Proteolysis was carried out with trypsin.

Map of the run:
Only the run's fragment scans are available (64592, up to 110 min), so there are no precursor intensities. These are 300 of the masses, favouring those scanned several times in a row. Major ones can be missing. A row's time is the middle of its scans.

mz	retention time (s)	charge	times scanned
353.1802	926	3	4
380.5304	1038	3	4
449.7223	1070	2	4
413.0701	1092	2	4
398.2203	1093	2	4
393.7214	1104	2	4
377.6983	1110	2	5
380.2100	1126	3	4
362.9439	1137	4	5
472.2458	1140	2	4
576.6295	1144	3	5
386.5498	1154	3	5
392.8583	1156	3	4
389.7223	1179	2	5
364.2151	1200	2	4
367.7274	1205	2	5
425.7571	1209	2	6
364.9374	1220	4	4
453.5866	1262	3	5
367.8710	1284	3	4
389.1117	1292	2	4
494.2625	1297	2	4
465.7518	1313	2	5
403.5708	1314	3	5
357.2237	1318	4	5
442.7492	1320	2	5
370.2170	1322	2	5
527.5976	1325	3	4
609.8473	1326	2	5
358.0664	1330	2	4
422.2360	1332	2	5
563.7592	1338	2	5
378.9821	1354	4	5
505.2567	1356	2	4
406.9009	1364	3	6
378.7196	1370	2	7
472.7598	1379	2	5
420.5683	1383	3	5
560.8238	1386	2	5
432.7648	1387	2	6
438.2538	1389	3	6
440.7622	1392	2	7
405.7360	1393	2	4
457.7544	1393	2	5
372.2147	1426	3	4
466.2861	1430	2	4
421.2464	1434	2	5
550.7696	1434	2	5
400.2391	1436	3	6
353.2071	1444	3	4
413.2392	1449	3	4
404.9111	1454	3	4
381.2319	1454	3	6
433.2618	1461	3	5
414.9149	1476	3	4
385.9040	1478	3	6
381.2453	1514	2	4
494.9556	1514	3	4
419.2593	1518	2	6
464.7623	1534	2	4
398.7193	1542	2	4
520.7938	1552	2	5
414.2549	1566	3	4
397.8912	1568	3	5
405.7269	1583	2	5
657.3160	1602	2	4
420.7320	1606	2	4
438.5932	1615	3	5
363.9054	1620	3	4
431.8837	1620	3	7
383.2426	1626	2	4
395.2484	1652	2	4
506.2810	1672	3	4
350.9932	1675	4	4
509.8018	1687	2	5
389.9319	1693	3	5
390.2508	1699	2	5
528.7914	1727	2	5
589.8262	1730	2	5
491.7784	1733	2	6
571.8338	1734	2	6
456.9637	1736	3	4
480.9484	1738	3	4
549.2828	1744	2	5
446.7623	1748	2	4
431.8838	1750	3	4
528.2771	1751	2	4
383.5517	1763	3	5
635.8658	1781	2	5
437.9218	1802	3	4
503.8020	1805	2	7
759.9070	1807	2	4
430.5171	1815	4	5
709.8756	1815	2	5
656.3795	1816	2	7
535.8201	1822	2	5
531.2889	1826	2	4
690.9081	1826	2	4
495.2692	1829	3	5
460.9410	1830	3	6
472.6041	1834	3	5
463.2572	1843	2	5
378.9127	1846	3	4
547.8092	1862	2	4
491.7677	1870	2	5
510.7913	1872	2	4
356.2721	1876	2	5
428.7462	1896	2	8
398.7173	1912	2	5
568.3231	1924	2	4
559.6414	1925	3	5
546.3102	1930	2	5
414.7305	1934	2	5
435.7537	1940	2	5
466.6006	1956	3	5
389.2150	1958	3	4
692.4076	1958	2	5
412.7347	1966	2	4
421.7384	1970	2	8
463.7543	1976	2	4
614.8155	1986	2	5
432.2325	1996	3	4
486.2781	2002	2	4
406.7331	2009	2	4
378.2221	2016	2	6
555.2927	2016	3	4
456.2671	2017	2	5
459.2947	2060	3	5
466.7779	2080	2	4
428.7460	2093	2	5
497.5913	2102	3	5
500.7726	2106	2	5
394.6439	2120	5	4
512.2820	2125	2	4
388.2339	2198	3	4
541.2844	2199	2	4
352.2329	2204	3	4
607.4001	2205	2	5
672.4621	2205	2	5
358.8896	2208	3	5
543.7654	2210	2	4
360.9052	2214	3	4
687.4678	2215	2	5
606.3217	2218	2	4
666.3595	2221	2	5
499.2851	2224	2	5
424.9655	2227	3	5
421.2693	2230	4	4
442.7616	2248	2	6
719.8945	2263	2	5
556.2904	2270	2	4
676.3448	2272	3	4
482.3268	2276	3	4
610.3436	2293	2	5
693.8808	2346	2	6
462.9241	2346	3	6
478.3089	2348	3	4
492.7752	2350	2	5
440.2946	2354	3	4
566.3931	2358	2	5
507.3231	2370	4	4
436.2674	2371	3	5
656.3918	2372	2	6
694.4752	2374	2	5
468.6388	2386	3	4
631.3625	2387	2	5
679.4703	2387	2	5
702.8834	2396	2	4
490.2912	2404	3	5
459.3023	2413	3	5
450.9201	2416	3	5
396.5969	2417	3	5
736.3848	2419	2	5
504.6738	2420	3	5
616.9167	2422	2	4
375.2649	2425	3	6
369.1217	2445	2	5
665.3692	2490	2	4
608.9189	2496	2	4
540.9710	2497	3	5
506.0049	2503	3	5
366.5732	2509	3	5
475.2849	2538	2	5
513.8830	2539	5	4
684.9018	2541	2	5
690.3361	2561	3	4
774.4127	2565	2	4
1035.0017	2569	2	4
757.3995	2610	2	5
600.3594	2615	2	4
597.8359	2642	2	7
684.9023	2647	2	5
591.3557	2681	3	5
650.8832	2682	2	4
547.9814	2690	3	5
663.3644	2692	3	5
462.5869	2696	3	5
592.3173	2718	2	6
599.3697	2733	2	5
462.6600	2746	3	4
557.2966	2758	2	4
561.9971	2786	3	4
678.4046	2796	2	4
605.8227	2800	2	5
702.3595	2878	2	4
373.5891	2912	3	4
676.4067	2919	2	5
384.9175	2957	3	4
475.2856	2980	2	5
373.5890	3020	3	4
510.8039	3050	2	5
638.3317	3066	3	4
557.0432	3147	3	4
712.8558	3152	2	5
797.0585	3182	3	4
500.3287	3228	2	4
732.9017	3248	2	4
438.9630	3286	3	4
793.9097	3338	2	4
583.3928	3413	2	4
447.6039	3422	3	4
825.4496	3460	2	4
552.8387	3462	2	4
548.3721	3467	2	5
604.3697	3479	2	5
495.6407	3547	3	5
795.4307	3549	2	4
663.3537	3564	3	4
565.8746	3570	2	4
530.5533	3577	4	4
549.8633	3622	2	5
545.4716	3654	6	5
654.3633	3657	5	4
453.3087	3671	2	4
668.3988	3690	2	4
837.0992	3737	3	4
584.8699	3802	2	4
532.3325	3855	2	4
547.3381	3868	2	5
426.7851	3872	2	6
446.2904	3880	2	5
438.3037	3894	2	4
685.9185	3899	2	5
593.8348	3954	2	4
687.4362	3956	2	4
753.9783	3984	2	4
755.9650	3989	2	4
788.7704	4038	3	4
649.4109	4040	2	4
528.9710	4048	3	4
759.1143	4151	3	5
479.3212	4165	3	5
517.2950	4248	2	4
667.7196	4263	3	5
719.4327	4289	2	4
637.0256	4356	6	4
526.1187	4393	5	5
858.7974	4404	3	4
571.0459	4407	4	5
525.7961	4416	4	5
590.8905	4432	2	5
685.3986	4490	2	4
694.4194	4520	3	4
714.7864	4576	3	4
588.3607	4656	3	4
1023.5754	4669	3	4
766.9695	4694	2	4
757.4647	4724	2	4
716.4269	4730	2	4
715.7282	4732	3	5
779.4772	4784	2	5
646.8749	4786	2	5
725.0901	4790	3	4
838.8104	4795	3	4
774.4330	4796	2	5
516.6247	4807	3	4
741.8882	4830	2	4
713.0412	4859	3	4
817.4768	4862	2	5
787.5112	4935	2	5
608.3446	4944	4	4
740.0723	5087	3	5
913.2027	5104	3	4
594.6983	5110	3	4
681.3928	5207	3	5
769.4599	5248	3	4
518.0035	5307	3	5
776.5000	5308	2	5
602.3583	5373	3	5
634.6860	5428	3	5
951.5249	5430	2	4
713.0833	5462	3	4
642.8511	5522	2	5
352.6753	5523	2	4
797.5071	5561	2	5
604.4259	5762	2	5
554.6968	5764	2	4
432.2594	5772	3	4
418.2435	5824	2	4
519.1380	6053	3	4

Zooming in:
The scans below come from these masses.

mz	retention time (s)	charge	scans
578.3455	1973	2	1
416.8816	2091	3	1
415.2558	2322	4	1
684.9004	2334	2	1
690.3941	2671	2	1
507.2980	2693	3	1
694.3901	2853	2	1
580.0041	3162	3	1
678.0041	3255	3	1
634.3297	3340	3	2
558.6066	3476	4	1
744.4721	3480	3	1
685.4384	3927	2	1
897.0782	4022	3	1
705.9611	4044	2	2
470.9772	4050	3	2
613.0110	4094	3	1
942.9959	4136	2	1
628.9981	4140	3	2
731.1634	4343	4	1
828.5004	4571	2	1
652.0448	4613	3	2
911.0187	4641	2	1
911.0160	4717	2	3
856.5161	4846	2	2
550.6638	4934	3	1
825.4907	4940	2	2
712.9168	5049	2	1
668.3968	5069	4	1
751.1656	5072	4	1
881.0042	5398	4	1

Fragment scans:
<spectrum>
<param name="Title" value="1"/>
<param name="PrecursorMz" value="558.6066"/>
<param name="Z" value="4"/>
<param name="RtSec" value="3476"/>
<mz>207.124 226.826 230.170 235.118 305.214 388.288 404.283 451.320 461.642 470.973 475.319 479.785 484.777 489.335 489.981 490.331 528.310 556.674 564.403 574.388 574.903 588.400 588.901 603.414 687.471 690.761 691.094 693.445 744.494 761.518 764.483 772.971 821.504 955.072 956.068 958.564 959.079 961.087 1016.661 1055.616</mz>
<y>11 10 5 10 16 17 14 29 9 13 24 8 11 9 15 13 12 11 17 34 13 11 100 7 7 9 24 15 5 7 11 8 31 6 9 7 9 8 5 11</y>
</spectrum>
Rank 1: [TMTpro]-VAVIGK[TMTpro]PHGAELK[TMTpro]
Assignment confidence: near certain, 99%
Peak assignments: int. PH-CO at 207.124, int. PH at 235.118, cleaved tag at 305.214, b1 at 404.283, y1 at 451.320, b8³⁺ at 470.973, b2 at 475.319, y6²⁺ at 479.785, b9³⁺ at 489.981, int. GK[TMTpro] at 490.331, y7²⁺ at 528.310, b11³⁺ at 556.674, y2 at 564.403, b3 at 574.388, b6²⁺ at 588.901, int. IGK[TMTpro] at 603.414, b4 at 687.471, y3 at 693.445, b5 at 744.494, y4 at 764.483, y9²⁺ at 772.971, y5 at 821.504, y6 at 958.564, y7 at 1055.616

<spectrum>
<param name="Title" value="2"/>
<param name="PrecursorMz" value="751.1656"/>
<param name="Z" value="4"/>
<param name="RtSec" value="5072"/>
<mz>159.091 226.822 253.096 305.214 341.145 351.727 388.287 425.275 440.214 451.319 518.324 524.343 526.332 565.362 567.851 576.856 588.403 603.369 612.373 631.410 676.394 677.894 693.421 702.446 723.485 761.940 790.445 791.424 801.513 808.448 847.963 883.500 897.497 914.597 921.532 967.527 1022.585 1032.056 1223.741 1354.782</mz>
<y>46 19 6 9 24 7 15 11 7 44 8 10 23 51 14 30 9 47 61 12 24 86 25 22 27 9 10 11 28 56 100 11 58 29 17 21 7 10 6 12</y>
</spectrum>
Rank 1: [TMTpro]-AAAIAVIHTAMPAGDVWTIDQNK[TMTpro]
Assignment confidence: near certain, 99%
Peak assignments: imm(W) at 159.091, cleaved tag at 305.214, int. PAGD at 341.145, int. PAGDV at 440.214, y1 at 451.319, b3 at 518.324, b8²⁺ at 526.332, y2 at 565.362, b9-H2O²⁺ at 567.851, b9²⁺ at 576.856, b10-H2O²⁺ at 603.369, b10²⁺ at 612.373, b4 at 631.410, y3-NH3 at 676.394, b11²⁺ at 677.894, y3 at 693.421, b5 at 702.446, b13²⁺ at 761.940, b14²⁺ at 790.445, y4-NH3 at 791.424, b6 at 801.513, y4 at 808.448, b15²⁺ at 847.963, b16²⁺ at 897.497, b7 at 914.597, y5 at 921.532, y6 at 1022.585, b18-H2O²⁺ at 1032.056, b10 at 1223.741, b11 at 1354.782

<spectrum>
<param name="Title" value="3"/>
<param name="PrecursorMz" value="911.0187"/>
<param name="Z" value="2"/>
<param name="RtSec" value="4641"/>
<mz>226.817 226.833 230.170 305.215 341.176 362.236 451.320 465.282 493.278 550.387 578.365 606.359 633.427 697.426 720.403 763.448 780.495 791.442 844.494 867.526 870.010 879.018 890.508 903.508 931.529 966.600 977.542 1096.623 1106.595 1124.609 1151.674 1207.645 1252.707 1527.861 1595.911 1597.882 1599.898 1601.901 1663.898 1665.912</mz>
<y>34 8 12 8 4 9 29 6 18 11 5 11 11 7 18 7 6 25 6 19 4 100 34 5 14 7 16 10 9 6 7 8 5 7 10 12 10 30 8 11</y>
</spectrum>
Rank 1: [TMTpro]-GMINAVSFM[Oxidation]VK[TMTpro]
Assignment confidence: near certain, 99%
Peak assignments: cleaved tag at 305.215, b1 at 362.236, y1 at 451.320, a2 at 465.282, b2 at 493.278, y2 at 550.387, a3 at 578.365, b3 at 606.359, y3-CH4SO at 633.427, y3 at 697.426, b4 at 720.403, a5 at 763.448, y4-CH4SO at 780.495, b5 at 791.442, y4 at 844.494, y5-CH4SO at 867.526, parent-CH4SO²⁺ at 879.018, b6 at 890.508, y5 at 931.529, y6-CH4SO at 966.600, b7 at 977.542, a8 at 1096.623, b8-H2O at 1106.595, b8 at 1124.609, y8-CH4SO at 1151.674, b9-CH4SO at 1207.645

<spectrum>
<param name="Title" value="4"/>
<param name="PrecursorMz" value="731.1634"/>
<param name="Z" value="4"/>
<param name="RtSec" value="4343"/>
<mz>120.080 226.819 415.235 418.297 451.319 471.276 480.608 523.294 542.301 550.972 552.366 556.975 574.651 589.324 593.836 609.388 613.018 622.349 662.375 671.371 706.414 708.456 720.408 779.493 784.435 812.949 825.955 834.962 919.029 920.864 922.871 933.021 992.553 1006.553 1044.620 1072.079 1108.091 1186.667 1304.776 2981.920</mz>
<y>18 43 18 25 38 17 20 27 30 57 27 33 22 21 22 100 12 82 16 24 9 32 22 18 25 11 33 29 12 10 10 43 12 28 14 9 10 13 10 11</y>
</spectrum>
Rank 1: [TMTpro]-RATLMTAHGPVQTPVFMAVGTK[TMTpro]
Assignment confidence: near certain, 99%
Peak assignments: imm(F) at 120.080, b9³⁺ at 415.235, y1 at 451.319, b11³⁺ at 480.608, b12³⁺ at 523.294, y2 at 552.366, b13³⁺ at 556.975, b14³⁺ at 589.324, b8²⁺ at 593.836, y3 at 609.388, b9²⁺ at 622.349, b16³⁺ at 671.371, y4 at 708.456, b11²⁺ at 720.408, y5 at 779.493, b12²⁺ at 784.435, b13-H2O²⁺ at 825.955, b13²⁺ at 834.962, b15²⁺ at 933.021, b16²⁺ at 1006.553, b17²⁺ at 1072.079, b8 at 1186.667

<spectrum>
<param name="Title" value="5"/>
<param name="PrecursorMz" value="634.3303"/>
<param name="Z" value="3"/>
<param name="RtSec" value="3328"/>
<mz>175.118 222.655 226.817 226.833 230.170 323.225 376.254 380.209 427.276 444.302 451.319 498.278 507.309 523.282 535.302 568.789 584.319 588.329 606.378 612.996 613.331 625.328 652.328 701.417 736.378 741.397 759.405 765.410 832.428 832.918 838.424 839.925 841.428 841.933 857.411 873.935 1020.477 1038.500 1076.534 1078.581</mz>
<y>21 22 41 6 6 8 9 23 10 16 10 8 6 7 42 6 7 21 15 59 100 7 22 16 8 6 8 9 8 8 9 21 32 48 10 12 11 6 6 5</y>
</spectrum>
Rank 1: [TMTpro]-AM[Oxidation]EIVYDEADLRR
Assignment confidence: near certain, 99%
Peak assignments: y1 at 175.118, y3²⁺ at 222.655, b1 at 376.254, y6²⁺ at 380.209, y3-NH3 at 427.276, y3 at 444.302, b2 at 523.282, y9²⁺ at 568.789, b3-CH4SO at 588.329, parent-CH4SO³⁺ at 612.996, parent-CH4SO³⁺ iso1 at 613.331, y10²⁺ at 625.328, b3 at 652.328, b4-CH4SO at 701.417, y6-H2O at 741.397, y6 at 759.405, b4 at 765.410, y7-NH3 at 857.411, y8-NH3 at 1020.477

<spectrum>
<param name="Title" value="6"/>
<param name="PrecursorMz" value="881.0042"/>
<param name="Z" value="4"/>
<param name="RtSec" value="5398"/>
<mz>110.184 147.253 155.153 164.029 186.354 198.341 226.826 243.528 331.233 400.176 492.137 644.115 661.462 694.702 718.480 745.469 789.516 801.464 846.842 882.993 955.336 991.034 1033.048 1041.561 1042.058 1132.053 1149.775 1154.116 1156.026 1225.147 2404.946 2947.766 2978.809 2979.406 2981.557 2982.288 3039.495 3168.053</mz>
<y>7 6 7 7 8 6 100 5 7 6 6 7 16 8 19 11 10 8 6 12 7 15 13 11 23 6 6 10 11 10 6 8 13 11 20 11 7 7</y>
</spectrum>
Rank 1: [TMTpro]-LFIDNFDK[TMTpro]YTDTPAGAALVAAGPK[TMTpro]L
Assignment confidence: very likely, 90%
Peak assignments: y3²⁺ at 331.233, y3 at 661.462, y4 at 718.480, y5 at 789.516, b8²⁺ at 801.464, b9²⁺ at 882.993, b11²⁺ at 991.034, b12-NH3²⁺ at 1033.048, b12²⁺ at 1041.561, b12²⁺ iso1 at 1042.058, b15²⁺ at 1154.116, b17²⁺ at 1225.147

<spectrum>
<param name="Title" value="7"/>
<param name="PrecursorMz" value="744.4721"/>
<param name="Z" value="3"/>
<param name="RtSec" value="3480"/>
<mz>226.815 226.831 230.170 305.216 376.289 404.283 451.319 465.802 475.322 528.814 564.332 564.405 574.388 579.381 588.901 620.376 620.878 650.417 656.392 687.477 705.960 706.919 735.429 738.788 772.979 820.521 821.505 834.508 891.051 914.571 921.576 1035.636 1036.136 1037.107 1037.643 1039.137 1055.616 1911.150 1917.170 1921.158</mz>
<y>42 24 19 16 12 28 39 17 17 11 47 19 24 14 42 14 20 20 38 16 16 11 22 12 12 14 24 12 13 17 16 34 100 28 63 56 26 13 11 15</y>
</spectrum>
The same neutral mass as scan 1, in a different charge state and at about the same time. Shared peaks include scan 1's b3, b4, b6²⁺, y1, y2, y5, y7 and y9²⁺.
Rank 1: [TMTpro]-VAVIGK[TMTpro]PHGAELK[TMTpro]
Assignment confidence: near certain, 99%
Peak assignments: cleaved tag at 305.216, a1 at 376.289, b1 at 404.283, y1 at 451.319, b2 at 475.322, y2 at 564.405, b3 at 574.388, b6²⁺ at 588.901, b4 at 687.477, b8²⁺ at 705.960, y9²⁺ at 772.979, y5 at 821.505, b11²⁺ at 834.508, b12²⁺ at 891.051, y12²⁺ at 914.571, y7 at 1055.616

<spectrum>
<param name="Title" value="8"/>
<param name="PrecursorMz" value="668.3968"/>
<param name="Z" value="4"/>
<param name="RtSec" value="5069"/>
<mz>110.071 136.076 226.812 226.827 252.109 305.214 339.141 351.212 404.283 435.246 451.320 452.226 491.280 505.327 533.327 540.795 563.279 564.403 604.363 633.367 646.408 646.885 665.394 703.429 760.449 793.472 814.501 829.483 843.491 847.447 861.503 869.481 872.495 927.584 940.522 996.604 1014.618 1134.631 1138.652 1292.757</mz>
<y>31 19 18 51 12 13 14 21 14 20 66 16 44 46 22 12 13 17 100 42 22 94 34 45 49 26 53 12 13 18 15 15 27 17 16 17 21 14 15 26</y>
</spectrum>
Rank 1: [TMTpro]-ADLPLLSHNLPADFAALRK[TMTpro]
Assignment confidence: near certain, 99%
Peak assignments: imm(H) at 110.071, int. HN at 252.109, cleaved tag at 305.214, int. SHN at 339.141, y1 at 451.320, int. LSHN at 452.226, b2 at 491.280, y6²⁺ at 505.327, b3 at 604.363, b9²⁺ at 633.367, y9²⁺ at 646.885, y10²⁺ at 703.429, y11²⁺ at 760.449, b5 at 814.501, y13²⁺ at 872.495, b6 at 927.584, b15²⁺ at 940.522, b7-H2O at 996.604, b7 at 1014.618, y9 at 1292.757

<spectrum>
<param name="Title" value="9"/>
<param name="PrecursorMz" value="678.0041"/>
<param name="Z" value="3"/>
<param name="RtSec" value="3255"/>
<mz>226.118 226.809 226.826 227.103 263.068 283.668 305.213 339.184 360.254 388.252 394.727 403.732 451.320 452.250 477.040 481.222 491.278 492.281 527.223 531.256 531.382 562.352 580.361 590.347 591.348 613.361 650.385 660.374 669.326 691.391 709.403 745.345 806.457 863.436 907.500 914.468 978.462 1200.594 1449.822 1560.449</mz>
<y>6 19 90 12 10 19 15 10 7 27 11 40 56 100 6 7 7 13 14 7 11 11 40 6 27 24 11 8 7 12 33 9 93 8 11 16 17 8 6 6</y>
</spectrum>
Rank 1: [TMTpro]-M[Oxidation]PQWDM[Oxidation]TPEEK[TMTpro]
Assignment confidence: near certain, 99%
Peak assignments: int. PQ at 226.118, int. PE at 227.103, int. DM[Oxidation] at 263.068, cleaved tag at 305.213, y4-H2O²⁺ at 394.727, y4²⁺ at 403.732, y1 at 451.320, b1 at 452.250, int. PQWD at 527.223, y2-H2O at 562.352, y2 at 580.361, b3-CH4SO at 613.361, y8-H2O²⁺ at 669.326, y3-H2O at 691.391, y3 at 709.403, y4 at 806.457, b4 at 863.436, y5 at 907.500, b5-CH4SO at 914.468, b5 at 978.462

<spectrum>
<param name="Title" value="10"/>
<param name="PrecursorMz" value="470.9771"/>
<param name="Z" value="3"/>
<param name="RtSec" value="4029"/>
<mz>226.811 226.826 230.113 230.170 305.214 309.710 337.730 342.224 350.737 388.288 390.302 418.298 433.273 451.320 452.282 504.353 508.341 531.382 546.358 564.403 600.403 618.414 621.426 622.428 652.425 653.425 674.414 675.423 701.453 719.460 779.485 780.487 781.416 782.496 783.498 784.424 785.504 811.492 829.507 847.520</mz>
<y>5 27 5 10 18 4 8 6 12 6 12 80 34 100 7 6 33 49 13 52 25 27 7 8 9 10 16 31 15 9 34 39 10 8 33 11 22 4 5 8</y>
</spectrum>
Rank 1: [TMTpro]-LISTQLK[TMTpro]
Assignment confidence: near certain, 99%
Peak assignments: int. TQ at 230.113, cleaved tag at 305.214, a1 at 390.302, b1 at 418.298, y1 at 451.320, b2 at 531.382, y2 at 564.403, b3-H2O at 600.403, b3 at 618.414, b4-H2O at 701.453, b4 at 719.460, b5-H2O at 829.507, b5 at 847.520

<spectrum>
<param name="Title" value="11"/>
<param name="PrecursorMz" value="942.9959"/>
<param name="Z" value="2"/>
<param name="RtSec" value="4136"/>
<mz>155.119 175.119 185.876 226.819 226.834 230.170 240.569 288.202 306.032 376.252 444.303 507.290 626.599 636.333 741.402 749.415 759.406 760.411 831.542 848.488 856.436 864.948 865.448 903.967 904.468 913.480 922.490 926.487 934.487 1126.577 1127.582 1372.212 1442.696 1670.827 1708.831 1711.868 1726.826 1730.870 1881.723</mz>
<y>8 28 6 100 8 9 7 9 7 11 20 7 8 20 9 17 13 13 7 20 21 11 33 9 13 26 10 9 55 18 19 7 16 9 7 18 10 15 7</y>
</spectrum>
Against scan 5, the neutral mass is about 15.99 Da lighter. The peaks in common include that scan's b1, y1, y3 and y6. Shifted by that mass: scan 5's b2 to 507.290, b3 to 636.333, b4 to 749.415.
Rank 1: [TMTpro]-AMEIVYDEADLRR
Assignment confidence: near certain, 98%
Peak assignments: y1 at 175.119, b1 at 376.252, y3 at 444.303, b2 at 507.290, b3 at 636.333, y6-H2O at 741.402, b4 at 749.415, y6 at 759.406, b5 at 848.488, y7-H2O at 856.436, parent-NH3²⁺ at 934.487, b7 at 1126.577, b7 iso1 at 1127.582

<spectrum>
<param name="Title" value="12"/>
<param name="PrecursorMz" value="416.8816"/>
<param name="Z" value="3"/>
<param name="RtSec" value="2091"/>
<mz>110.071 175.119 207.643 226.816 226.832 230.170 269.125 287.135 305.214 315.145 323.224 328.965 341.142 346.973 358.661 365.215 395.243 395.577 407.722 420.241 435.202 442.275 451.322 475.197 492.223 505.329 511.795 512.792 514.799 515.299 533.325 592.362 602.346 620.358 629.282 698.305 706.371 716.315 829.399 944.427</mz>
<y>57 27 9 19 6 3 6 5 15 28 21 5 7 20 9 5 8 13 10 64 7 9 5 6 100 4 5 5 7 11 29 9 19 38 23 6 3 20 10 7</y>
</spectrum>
Rank 1: [TMTpro]-DLSHGMQ[Deamidated]R
Assignment confidence: near certain, 99%
Peak assignments: imm(H) at 110.071, y1 at 175.119, y2-NH3 at 287.135, cleaved tag at 305.214, y5²⁺ at 315.145, y6²⁺ at 358.661, b5²⁺ at 407.722, b1 at 420.241, y3 at 435.202, y4-NH3 at 475.197, y4 at 492.223, a2 at 505.329, b2 at 533.325, a3 at 592.362, b3-H2O at 602.346, b3 at 620.358, y5 at 629.282, y6-H2O at 698.305, y6 at 716.315, y7 at 829.399

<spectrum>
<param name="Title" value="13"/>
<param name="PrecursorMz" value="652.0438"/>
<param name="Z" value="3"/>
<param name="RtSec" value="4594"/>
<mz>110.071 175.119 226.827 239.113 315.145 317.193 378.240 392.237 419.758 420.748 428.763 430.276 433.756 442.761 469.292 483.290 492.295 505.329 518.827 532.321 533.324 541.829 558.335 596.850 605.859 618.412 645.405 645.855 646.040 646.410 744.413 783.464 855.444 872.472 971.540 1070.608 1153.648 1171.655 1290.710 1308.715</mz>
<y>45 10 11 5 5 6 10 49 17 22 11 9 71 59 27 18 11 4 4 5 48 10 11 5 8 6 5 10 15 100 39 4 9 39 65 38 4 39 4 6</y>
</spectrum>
Rank 1: [TMTpro]-EVLHTVVQWQLAAR
Assignment confidence: near certain, 99%
Peak assignments: imm(H) at 110.071, y1 at 175.119, int. HT at 239.113, int. QW at 315.145, y3 at 317.193, b4²⁺ at 392.237, y4 at 430.276, b5-H2O²⁺ at 433.756, b5²⁺ at 442.761, b6-H2O²⁺ at 483.290, b6²⁺ at 492.295, a2 at 505.329, b2 at 533.324, b7²⁺ at 541.829, y5 at 558.335, b8-H2O²⁺ at 596.850, b8²⁺ at 605.859, a3 at 618.412, y11-H2O²⁺ at 645.855, parent-H2O³⁺ at 646.040, b3 at 646.410, y6 at 744.413, b4 at 783.464, y7-NH3 at 855.444, y7 at 872.472, y8 at 971.540, y9 at 1070.608, y10-H2O at 1153.648, y10 at 1171.655, y11-H2O at 1290.710, y11 at 1308.715

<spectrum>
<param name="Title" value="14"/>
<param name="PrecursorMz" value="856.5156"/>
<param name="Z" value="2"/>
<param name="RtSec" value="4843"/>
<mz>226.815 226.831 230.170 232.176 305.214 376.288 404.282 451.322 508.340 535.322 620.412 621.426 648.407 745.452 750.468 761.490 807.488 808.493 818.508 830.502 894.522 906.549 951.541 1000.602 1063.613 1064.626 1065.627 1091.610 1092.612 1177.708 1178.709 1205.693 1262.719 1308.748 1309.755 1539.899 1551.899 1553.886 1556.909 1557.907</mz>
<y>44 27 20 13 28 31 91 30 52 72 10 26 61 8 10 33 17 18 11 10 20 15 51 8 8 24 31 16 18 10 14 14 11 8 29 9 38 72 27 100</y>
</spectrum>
Rank 1: [TMTpro]-VMLLGSGELGK[TMTpro]
Assignment confidence: near certain, 99%
Peak assignments: cleaved tag at 305.214, a1 at 376.288, b1 at 404.282, y1 at 451.322, y2 at 508.340, b2 at 535.322, a3 at 620.412, y3 at 621.426, b3 at 648.407, y4 at 750.468, b4 at 761.490, y5 at 807.488, b5 at 818.508, y6 at 894.522, y7 at 951.541, a8 at 1063.613, y8 at 1064.626, y8 iso1 at 1065.627, b8 at 1091.610, b8 iso1 at 1092.612, y9 at 1177.708, y9 iso1 at 1178.709, y10 at 1308.748

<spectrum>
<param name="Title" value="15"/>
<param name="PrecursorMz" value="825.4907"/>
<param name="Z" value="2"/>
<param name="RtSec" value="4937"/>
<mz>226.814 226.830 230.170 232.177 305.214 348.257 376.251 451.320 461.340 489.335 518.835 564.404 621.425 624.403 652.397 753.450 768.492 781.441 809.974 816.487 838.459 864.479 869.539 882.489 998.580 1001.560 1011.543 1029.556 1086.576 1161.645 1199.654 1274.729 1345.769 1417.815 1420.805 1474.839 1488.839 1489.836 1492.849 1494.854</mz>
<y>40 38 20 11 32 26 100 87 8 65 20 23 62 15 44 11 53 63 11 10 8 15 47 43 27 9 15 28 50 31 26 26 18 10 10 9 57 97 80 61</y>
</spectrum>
Rank 1: [TMTpro]-ALYETFGLK[TMTpro]
Assignment confidence: near certain, 99%
Peak assignments: cleaved tag at 305.214, a1 at 348.257, b1 at 376.251, y1 at 451.320, a2 at 461.340, b2 at 489.335, y2 at 564.404, y3 at 621.425, a3 at 624.403, b3 at 652.397, a4 at 753.450, y4 at 768.492, b4 at 781.441, parent-H2O²⁺ at 816.487, b5-H2O at 864.479, y5 at 869.539, b5 at 882.489, y6 at 998.580, a6 at 1001.560, b6-H2O at 1011.543, b6 at 1029.556, b7 at 1086.576, y7 at 1161.645, b8 at 1199.654, y8 at 1274.729

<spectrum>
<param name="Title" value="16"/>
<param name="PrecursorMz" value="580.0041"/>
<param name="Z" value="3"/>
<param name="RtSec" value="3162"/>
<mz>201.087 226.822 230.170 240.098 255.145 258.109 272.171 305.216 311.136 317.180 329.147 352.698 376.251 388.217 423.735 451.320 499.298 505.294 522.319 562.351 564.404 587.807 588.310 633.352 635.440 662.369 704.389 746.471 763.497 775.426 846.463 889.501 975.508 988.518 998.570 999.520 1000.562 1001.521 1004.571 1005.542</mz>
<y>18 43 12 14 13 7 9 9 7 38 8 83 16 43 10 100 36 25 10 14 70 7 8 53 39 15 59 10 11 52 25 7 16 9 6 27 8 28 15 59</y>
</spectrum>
Rank 1: [TMTpro]-AEQAAAEQALK[TMTpro]
Assignment confidence: near certain, 99%
Peak assignments: int. AE at 201.087, int. EQ-H2O at 240.098, int. EQ at 258.109, cleaved tag at 305.216, int. EQA-H2O at 311.136, int. EQA at 329.147, b1 at 376.251, y1 at 451.320, b2 at 505.294, y2 at 564.404, b3 at 633.352, y3 at 635.440, b4 at 704.389, y4-NH3 at 746.471, y4 at 763.497, b5 at 775.426, b6 at 846.463, b7 at 975.508

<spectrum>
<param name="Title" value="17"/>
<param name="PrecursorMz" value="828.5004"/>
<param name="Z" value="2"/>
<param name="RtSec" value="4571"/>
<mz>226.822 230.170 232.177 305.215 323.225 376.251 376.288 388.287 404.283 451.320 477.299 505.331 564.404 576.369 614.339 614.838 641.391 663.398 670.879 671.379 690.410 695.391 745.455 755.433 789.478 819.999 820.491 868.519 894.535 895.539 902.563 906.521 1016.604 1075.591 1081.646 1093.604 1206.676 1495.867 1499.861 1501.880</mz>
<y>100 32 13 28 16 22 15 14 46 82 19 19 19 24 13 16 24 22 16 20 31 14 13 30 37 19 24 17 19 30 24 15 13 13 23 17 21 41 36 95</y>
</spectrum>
Rank 1: [TMTpro]-VTASVGSWIK[TMTpro]
Assignment confidence: near certain, 99%
Peak assignments: cleaved tag at 305.215, a1 at 376.288, b1 at 404.283, y1 at 451.320, b2 at 505.331, y2 at 564.404, b3 at 576.369, b4 at 663.398, y4-NH3 at 820.491, y5 at 894.535, b7 at 906.521

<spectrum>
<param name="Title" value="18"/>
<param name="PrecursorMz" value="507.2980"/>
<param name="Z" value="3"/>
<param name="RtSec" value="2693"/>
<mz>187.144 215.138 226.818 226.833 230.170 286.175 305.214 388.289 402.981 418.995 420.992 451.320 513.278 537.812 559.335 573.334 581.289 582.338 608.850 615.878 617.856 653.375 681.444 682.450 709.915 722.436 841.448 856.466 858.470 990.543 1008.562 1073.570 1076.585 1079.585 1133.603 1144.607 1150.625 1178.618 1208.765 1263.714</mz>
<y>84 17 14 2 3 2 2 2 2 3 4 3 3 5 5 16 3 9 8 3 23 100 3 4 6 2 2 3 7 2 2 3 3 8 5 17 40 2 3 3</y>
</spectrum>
Rank 1: TLAAVRDAK[TMTpro]EAA
Assignment confidence: near certain, 99%
Peak assignments: a2 at 187.144, b2 at 215.138, b3 at 286.175, cleaved tag at 305.214, y8-H2O²⁺ at 573.334, y8²⁺ at 582.338, y9-H2O²⁺ at 608.850, b9²⁺ at 615.878, y9²⁺ at 617.856, y10²⁺ at 653.375, y11²⁺ at 709.915, y4 at 722.436

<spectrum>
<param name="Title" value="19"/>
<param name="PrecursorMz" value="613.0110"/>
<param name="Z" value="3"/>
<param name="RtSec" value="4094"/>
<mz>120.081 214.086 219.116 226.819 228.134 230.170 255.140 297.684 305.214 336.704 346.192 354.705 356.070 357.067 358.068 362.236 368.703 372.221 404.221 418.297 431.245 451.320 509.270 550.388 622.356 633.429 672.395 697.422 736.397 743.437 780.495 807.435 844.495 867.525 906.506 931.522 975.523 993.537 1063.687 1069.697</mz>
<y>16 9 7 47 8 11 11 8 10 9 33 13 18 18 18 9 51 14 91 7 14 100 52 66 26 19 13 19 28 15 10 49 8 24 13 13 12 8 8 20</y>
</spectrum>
Compared with scan 3, the neutral mass is about 15.99 Da heavier. The peaks in common include that scan's b1, y1, y2, y3, y4 and y5. Moved by the same mass: that scan's b2 to 509.270, b3 to 622.356, b4 to 736.397, b5 to 807.435, b6 to 906.506.
Rank 1: [TMTpro]-GM[Oxidation]INAVSFM[Oxidation]VK[TMTpro]
Assignment confidence: near certain, 99%
Peak assignments: imm(F) at 120.081, int. IN at 228.134, cleaved tag at 305.214, b1 at 362.236, y1 at 451.320, b2 at 509.270, y2 at 550.388, b3 at 622.356, y3-CH4SO at 633.429, b4-CH4SO at 672.395, y3 at 697.422, b4 at 736.397, b5-CH4SO at 743.437, y4-CH4SO at 780.495, b5 at 807.435, y4 at 844.495, y5-CH4SO at 867.525, b6 at 906.506, y5 at 931.522, b7-H2O at 975.523, b7 at 993.537

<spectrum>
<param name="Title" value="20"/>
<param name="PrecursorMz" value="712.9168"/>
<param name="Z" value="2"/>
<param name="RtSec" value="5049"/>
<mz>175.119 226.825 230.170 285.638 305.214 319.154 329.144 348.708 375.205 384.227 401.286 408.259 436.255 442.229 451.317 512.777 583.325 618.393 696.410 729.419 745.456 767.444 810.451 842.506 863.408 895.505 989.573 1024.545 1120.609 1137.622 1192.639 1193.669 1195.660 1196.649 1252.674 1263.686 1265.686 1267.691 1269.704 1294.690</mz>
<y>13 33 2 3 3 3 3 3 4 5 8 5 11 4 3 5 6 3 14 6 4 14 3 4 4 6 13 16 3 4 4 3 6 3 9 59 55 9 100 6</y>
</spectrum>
Rank 1: [TMTpro]-MFLAQEIIR
Assignment confidence: near certain, 99%
Peak assignments: y1 at 175.119, cleaved tag at 305.214, int. AQE at 329.144, y3 at 401.286, a1 at 408.259, b1 at 436.255, int. LAQE at 442.229, b2 at 583.325, b3 at 696.410, y6 at 729.419, b4 at 767.444, y7 at 842.506, b5 at 895.505, y8 at 989.573, b6 at 1024.545, b7-NH3 at 1120.609, b7 at 1137.622

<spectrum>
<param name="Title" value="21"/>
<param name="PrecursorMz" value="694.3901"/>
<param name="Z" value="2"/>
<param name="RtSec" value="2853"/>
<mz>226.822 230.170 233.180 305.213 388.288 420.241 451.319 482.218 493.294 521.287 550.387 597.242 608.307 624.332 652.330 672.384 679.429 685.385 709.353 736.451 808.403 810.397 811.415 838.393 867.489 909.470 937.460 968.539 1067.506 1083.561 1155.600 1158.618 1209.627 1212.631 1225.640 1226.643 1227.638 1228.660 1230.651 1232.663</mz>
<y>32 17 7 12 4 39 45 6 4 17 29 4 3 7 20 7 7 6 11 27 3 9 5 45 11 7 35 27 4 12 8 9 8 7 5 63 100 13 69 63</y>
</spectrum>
Rank 1: [TMTpro]-DTMGEVK[TMTpro]
Assignment confidence: near certain, 99%
Peak assignments: cleaved tag at 305.213, b1 at 420.241, y1 at 451.319, a2 at 493.294, b2 at 521.287, y2 at 550.387, a3 at 624.332, b3 at 652.330, y3 at 679.429, parent-H2O²⁺ at 685.385, b4 at 709.353, y4 at 736.451, a5 at 810.397, b5 at 838.393, y5 at 867.489, a6 at 909.470, b6 at 937.460, y6 at 968.539

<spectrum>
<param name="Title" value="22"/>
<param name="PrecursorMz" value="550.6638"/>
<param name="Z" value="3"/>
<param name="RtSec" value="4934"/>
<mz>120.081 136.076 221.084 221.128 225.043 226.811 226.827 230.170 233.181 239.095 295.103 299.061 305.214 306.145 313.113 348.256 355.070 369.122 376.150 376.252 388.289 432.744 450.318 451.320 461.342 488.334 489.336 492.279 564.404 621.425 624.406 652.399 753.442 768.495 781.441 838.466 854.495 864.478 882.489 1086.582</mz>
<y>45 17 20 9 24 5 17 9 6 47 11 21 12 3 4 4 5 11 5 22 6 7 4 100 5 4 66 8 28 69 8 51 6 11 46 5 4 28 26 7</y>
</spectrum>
The same neutral mass as scan 15, in a different charge state and at about the same time. The peaks in common include that scan's b3, b4, b5, b7, y1, y2, y3 and y4.
Rank 1: [TMTpro]-ALYETFGLK[TMTpro]
Assignment confidence: near certain, 99%
Peak assignments: imm(F) at 120.081, imm(Y) at 136.076, cleaved tag at 305.214, int. TFG at 306.145, a1 at 348.256, b1 at 376.252, y1 at 451.320, a2 at 461.342, b2 at 489.336, y2 at 564.404, y3 at 621.425, a3 at 624.406, b3 at 652.399, a4 at 753.442, y4 at 768.495, b4 at 781.441, a5 at 854.495, b5-H2O at 864.478, b5 at 882.489, b7 at 1086.582

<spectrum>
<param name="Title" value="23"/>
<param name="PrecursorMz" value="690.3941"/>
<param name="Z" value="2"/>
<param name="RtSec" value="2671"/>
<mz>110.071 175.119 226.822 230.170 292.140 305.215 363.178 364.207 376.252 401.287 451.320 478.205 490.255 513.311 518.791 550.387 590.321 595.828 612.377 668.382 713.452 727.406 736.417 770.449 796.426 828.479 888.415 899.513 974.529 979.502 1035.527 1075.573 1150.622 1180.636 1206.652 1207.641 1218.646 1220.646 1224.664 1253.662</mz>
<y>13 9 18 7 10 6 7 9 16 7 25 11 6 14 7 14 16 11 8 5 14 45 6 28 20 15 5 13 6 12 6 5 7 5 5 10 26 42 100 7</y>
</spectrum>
Rank 1: [TMTpro]-TTTQNEILR
Assignment confidence: very likely, 90%
Peak assignments: y1 at 175.119, cleaved tag at 305.215, y3 at 401.287, b4 at 736.417, y8 at 974.529, b6 at 979.502

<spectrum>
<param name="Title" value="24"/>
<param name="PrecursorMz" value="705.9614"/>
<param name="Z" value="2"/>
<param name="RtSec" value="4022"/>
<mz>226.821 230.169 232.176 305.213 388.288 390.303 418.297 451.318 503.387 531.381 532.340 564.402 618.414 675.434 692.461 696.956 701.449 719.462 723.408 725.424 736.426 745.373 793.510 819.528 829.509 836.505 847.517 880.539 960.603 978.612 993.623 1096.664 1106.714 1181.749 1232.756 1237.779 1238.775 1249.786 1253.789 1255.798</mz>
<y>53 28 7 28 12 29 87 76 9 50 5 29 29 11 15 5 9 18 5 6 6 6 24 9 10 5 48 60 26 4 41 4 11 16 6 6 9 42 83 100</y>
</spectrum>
Same neutral mass as scan 10, in a different charge state and at about the same time. Shared peaks include scan 10's b1, b2, b3, b4, b5, y1 and y2.
Rank 1: [TMTpro]-LISTQLK[TMTpro]
Assignment confidence: near certain, 99%
Peak assignments: cleaved tag at 305.213, a1 at 390.303, b1 at 418.297, y1 at 451.318, a2 at 503.387, b2 at 531.381, y2 at 564.402, b3 at 618.414, y3-NH3 at 675.434, y3 at 692.461, parent-H2O²⁺ at 696.956, b4-H2O at 701.449, b4 at 719.462, y4 at 793.510, a5 at 819.528, b5-H2O at 829.509, b5 at 847.517, y5 at 880.539, b6 at 960.603, y6 at 993.623

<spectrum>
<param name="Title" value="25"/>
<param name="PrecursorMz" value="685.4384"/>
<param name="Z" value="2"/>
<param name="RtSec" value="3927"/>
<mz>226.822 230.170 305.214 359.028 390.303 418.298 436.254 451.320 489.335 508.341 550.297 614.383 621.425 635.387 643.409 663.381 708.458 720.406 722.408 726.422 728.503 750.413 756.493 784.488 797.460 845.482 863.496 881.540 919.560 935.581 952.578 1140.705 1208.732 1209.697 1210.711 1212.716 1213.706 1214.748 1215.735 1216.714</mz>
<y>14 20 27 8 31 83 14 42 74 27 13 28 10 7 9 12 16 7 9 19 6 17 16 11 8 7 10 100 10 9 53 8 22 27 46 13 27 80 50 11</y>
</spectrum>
Rank 1: [TMTpro]-IAPGLYK[TMTpro]
Assignment confidence: near certain, 99%
Peak assignments: cleaved tag at 305.214, a1 at 390.303, b1 at 418.298, y1 at 451.320, b2 at 489.335, y2 at 614.383, b4 at 643.409, a5 at 728.503, b5 at 756.493, y4 at 784.488, y5 at 881.540, b6 at 919.560, y6 at 952.578
Likely interfering peptide: [TMTpro]-MNLSIGK[TMTpro] (2+), giving y2 at 508.341, b2 at 550.297, y3 at 621.425, b3 at 663.381, y4 at 708.458, b4 at 750.413, b5 at 863.496, y6 at 935.581

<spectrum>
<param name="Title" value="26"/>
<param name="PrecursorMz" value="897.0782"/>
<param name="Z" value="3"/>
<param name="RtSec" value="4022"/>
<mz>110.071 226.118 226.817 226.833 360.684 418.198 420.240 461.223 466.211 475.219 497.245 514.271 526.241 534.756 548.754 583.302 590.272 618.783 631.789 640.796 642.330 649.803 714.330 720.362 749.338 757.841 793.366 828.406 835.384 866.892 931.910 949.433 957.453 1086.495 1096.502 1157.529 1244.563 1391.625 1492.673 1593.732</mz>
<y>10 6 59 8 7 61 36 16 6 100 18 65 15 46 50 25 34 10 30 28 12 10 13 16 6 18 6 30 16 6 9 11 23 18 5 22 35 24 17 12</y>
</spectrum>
Rank 1: [TMTpro]-DYHDNFTTFSAEEWQPQNR
Assignment confidence: near certain, 99%
Peak assignments: imm(H) at 110.071, int. QP at 226.118, b3²⁺ at 360.684, b4²⁺ at 418.198, b1 at 420.240, b5-H2O²⁺ at 466.211, b5²⁺ at 475.219, y4-NH3 at 497.245, y4 at 514.271, b6²⁺ at 548.754, b2 at 583.302, b7-H2O²⁺ at 590.272, b8-H2O²⁺ at 640.796, y5 at 642.330, b8²⁺ at 649.803, b9-H2O²⁺ at 714.330, b3 at 720.362, b10-H2O²⁺ at 757.841, b11-H2O²⁺ at 793.366, y6 at 828.406, b4 at 835.384, b12²⁺ at 866.892, b5 at 949.433, y7 at 957.453, y8 at 1086.495, b6 at 1096.502, y9 at 1157.529, y10 at 1244.563, y11 at 1391.625, y12 at 1492.673, y13 at 1593.732

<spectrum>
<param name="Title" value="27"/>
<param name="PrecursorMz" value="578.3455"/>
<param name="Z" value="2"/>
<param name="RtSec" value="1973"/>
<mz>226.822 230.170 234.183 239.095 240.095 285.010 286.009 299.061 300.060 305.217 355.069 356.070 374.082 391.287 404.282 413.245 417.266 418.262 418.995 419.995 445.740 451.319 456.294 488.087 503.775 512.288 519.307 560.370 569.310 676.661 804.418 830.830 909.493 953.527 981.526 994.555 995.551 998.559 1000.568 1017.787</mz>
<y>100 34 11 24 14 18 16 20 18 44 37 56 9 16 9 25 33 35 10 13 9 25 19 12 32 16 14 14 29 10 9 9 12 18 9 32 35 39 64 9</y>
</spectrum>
Rank 1: no peptide assigned

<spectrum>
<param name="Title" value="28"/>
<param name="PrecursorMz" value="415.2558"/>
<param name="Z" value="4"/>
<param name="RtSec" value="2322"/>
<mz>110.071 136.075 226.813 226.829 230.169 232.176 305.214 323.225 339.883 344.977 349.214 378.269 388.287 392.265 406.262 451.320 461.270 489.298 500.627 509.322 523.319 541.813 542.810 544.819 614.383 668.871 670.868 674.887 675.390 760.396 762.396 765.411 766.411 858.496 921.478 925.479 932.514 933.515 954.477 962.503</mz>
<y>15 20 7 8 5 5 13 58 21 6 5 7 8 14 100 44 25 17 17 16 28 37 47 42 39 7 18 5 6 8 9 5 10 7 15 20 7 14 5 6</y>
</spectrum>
Rank 1: unidentified

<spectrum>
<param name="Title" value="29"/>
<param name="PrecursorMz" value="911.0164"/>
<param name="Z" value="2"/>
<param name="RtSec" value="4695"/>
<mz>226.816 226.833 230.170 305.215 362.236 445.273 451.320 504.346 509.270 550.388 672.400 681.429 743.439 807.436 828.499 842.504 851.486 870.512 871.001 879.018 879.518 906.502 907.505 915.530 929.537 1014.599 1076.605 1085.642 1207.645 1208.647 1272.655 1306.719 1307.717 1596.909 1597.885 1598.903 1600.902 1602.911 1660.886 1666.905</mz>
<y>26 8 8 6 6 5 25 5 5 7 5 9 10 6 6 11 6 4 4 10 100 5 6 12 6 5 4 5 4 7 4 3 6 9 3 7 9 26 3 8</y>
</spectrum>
The same precursor as scan 3. A modification may sit on another residue here, which would move the fragments between the two sites. Recurring here: that scan's b1, y1 and y2.
Rank 1: [TMTpro]-GM[Oxidation]INAVSFMVK[TMTpro]
Assignment confidence: near certain, 99%
Peak assignments: cleaved tag at 305.215, b1 at 362.236, b2-CH4SO at 445.273, y1 at 451.320, b2 at 509.270, y2 at 550.388, b4-CH4SO at 672.400, y3 at 681.429, b5-CH4SO at 743.439, b5 at 807.436, y4 at 828.499, b6-CH4SO at 842.504, parent-CH4SO²⁺ at 879.018, b6 at 906.502, y5 at 915.530, b7-CH4SO at 929.537, y6 at 1014.599, b8-CH4SO at 1076.605, y7 at 1085.642, b9-CH4SO at 1207.645, b10-CH4SO at 1306.719

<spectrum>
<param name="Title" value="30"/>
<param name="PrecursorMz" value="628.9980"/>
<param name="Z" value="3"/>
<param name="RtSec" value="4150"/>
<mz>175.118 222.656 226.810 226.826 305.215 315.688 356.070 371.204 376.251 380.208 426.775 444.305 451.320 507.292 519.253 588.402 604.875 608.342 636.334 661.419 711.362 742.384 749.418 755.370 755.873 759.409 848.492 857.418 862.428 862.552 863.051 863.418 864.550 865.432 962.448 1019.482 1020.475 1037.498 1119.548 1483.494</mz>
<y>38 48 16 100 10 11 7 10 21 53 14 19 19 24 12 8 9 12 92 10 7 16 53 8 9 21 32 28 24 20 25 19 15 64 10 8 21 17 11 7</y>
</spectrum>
The same neutral mass as scan 11, at another charge and at about the same time. Recurring here: that scan's b1, b2, b3, b4, b5, y1, y3 and y6.
Rank 1: [TMTpro]-AMEIVYDEADLRR
Assignment confidence: near certain, 99%
Peak assignments: y1 at 175.118, y3²⁺ at 222.656, cleaved tag at 305.215, y5²⁺ at 315.688, y6-H2O²⁺ at 371.204, b1 at 376.251, y6²⁺ at 380.208, y3 at 444.305, b2 at 507.292, y8²⁺ at 519.253, a3 at 608.342, b3 at 636.334, y6-NH3 at 742.384, b4 at 749.418, y12²⁺ at 755.370, y12²⁺ iso1 at 755.873, y6 at 759.409, b5 at 848.492, y7-NH3 at 857.418, y8-H2O at 1019.482, y8-NH3 at 1020.475, y8 at 1037.498, y9-NH3 at 1119.548

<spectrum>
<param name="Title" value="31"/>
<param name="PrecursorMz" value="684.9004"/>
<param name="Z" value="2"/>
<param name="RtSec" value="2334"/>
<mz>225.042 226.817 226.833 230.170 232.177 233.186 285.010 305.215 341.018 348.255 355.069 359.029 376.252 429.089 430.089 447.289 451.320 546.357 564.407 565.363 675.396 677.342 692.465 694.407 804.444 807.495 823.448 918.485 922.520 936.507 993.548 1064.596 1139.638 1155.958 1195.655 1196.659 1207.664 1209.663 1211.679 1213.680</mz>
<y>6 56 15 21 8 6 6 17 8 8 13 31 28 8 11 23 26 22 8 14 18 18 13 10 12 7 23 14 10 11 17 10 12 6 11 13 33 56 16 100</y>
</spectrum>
Rank 1: [TMTpro]-AAVEENK[TMTpro]
Assignment confidence: near certain, 99%
Peak assignments: cleaved tag at 305.215, a1 at 348.255, b1 at 376.252, b2 at 447.289, y1 at 451.320, b3 at 546.357, y2 at 565.363, b4 at 675.396, y3 at 694.407, b5 at 804.444, y4 at 823.448, b6 at 918.485, y5 at 922.520, y6 at 993.548

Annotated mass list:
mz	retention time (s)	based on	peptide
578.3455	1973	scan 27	no label
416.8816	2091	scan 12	[TMTpro]-DLSHGMQ[Deamidated]R
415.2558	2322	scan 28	no label
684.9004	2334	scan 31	[TMTpro]-AAVEENK[TMTpro]
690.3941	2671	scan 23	[TMTpro]-TTTQNEILR
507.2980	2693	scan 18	TLAAVRDAK[TMTpro]EAA
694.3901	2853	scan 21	[TMTpro]-DTMGEVK[TMTpro]
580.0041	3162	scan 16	[TMTpro]-AEQAAAEQALK[TMTpro]
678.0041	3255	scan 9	[TMTpro]-M[Oxidation]PQWDM[Oxidation]TPEEK[TMTpro]
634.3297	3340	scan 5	[TMTpro]-AM[Oxidation]EIVYDEADLRR
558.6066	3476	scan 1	[TMTpro]-VAVIGK[TMTpro]PHGAELK[TMTpro]
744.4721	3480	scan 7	[TMTpro]-VAVIGK[TMTpro]PHGAELK[TMTpro]
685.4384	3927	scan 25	[TMTpro]-IAPGLYK[TMTpro]
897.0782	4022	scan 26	[TMTpro]-DYHDNFTTFSAEEWQPQNR
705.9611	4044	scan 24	[TMTpro]-LISTQLK[TMTpro]
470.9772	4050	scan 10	[TMTpro]-LISTQLK[TMTpro]
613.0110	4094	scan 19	[TMTpro]-GM[Oxidation]INAVSFM[Oxidation]VK[TMTpro]
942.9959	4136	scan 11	[TMTpro]-AMEIVYDEADLRR
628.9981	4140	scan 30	[TMTpro]-AMEIVYDEADLRR
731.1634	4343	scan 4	[TMTpro]-RATLMTAHGPVQTPVFMAVGTK[TMTpro]
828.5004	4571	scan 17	[TMTpro]-VTASVGSWIK[TMTpro]
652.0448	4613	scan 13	[TMTpro]-EVLHTVVQWQLAAR
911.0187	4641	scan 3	[TMTpro]-GMINAVSFM[Oxidation]VK[TMTpro]
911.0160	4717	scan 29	[TMTpro]-GM[Oxidation]INAVSFMVK[TMTpro]
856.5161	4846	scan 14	[TMTpro]-VMLLGSGELGK[TMTpro]
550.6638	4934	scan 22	[TMTpro]-ALYETFGLK[TMTpro]
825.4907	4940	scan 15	[TMTpro]-ALYETFGLK[TMTpro]
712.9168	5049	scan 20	[TMTpro]-MFLAQEIIR
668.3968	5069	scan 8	[TMTpro]-ADLPLLSHNLPADFAALRK[TMTpro]
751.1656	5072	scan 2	[TMTpro]-AAAIAVIHTAMPAGDVWTIDQNK[TMTpro]
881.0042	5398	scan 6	[TMTpro]-LFIDNFDK[TMTpro]YTDTPAGAALVAAGPK[TMTpro]L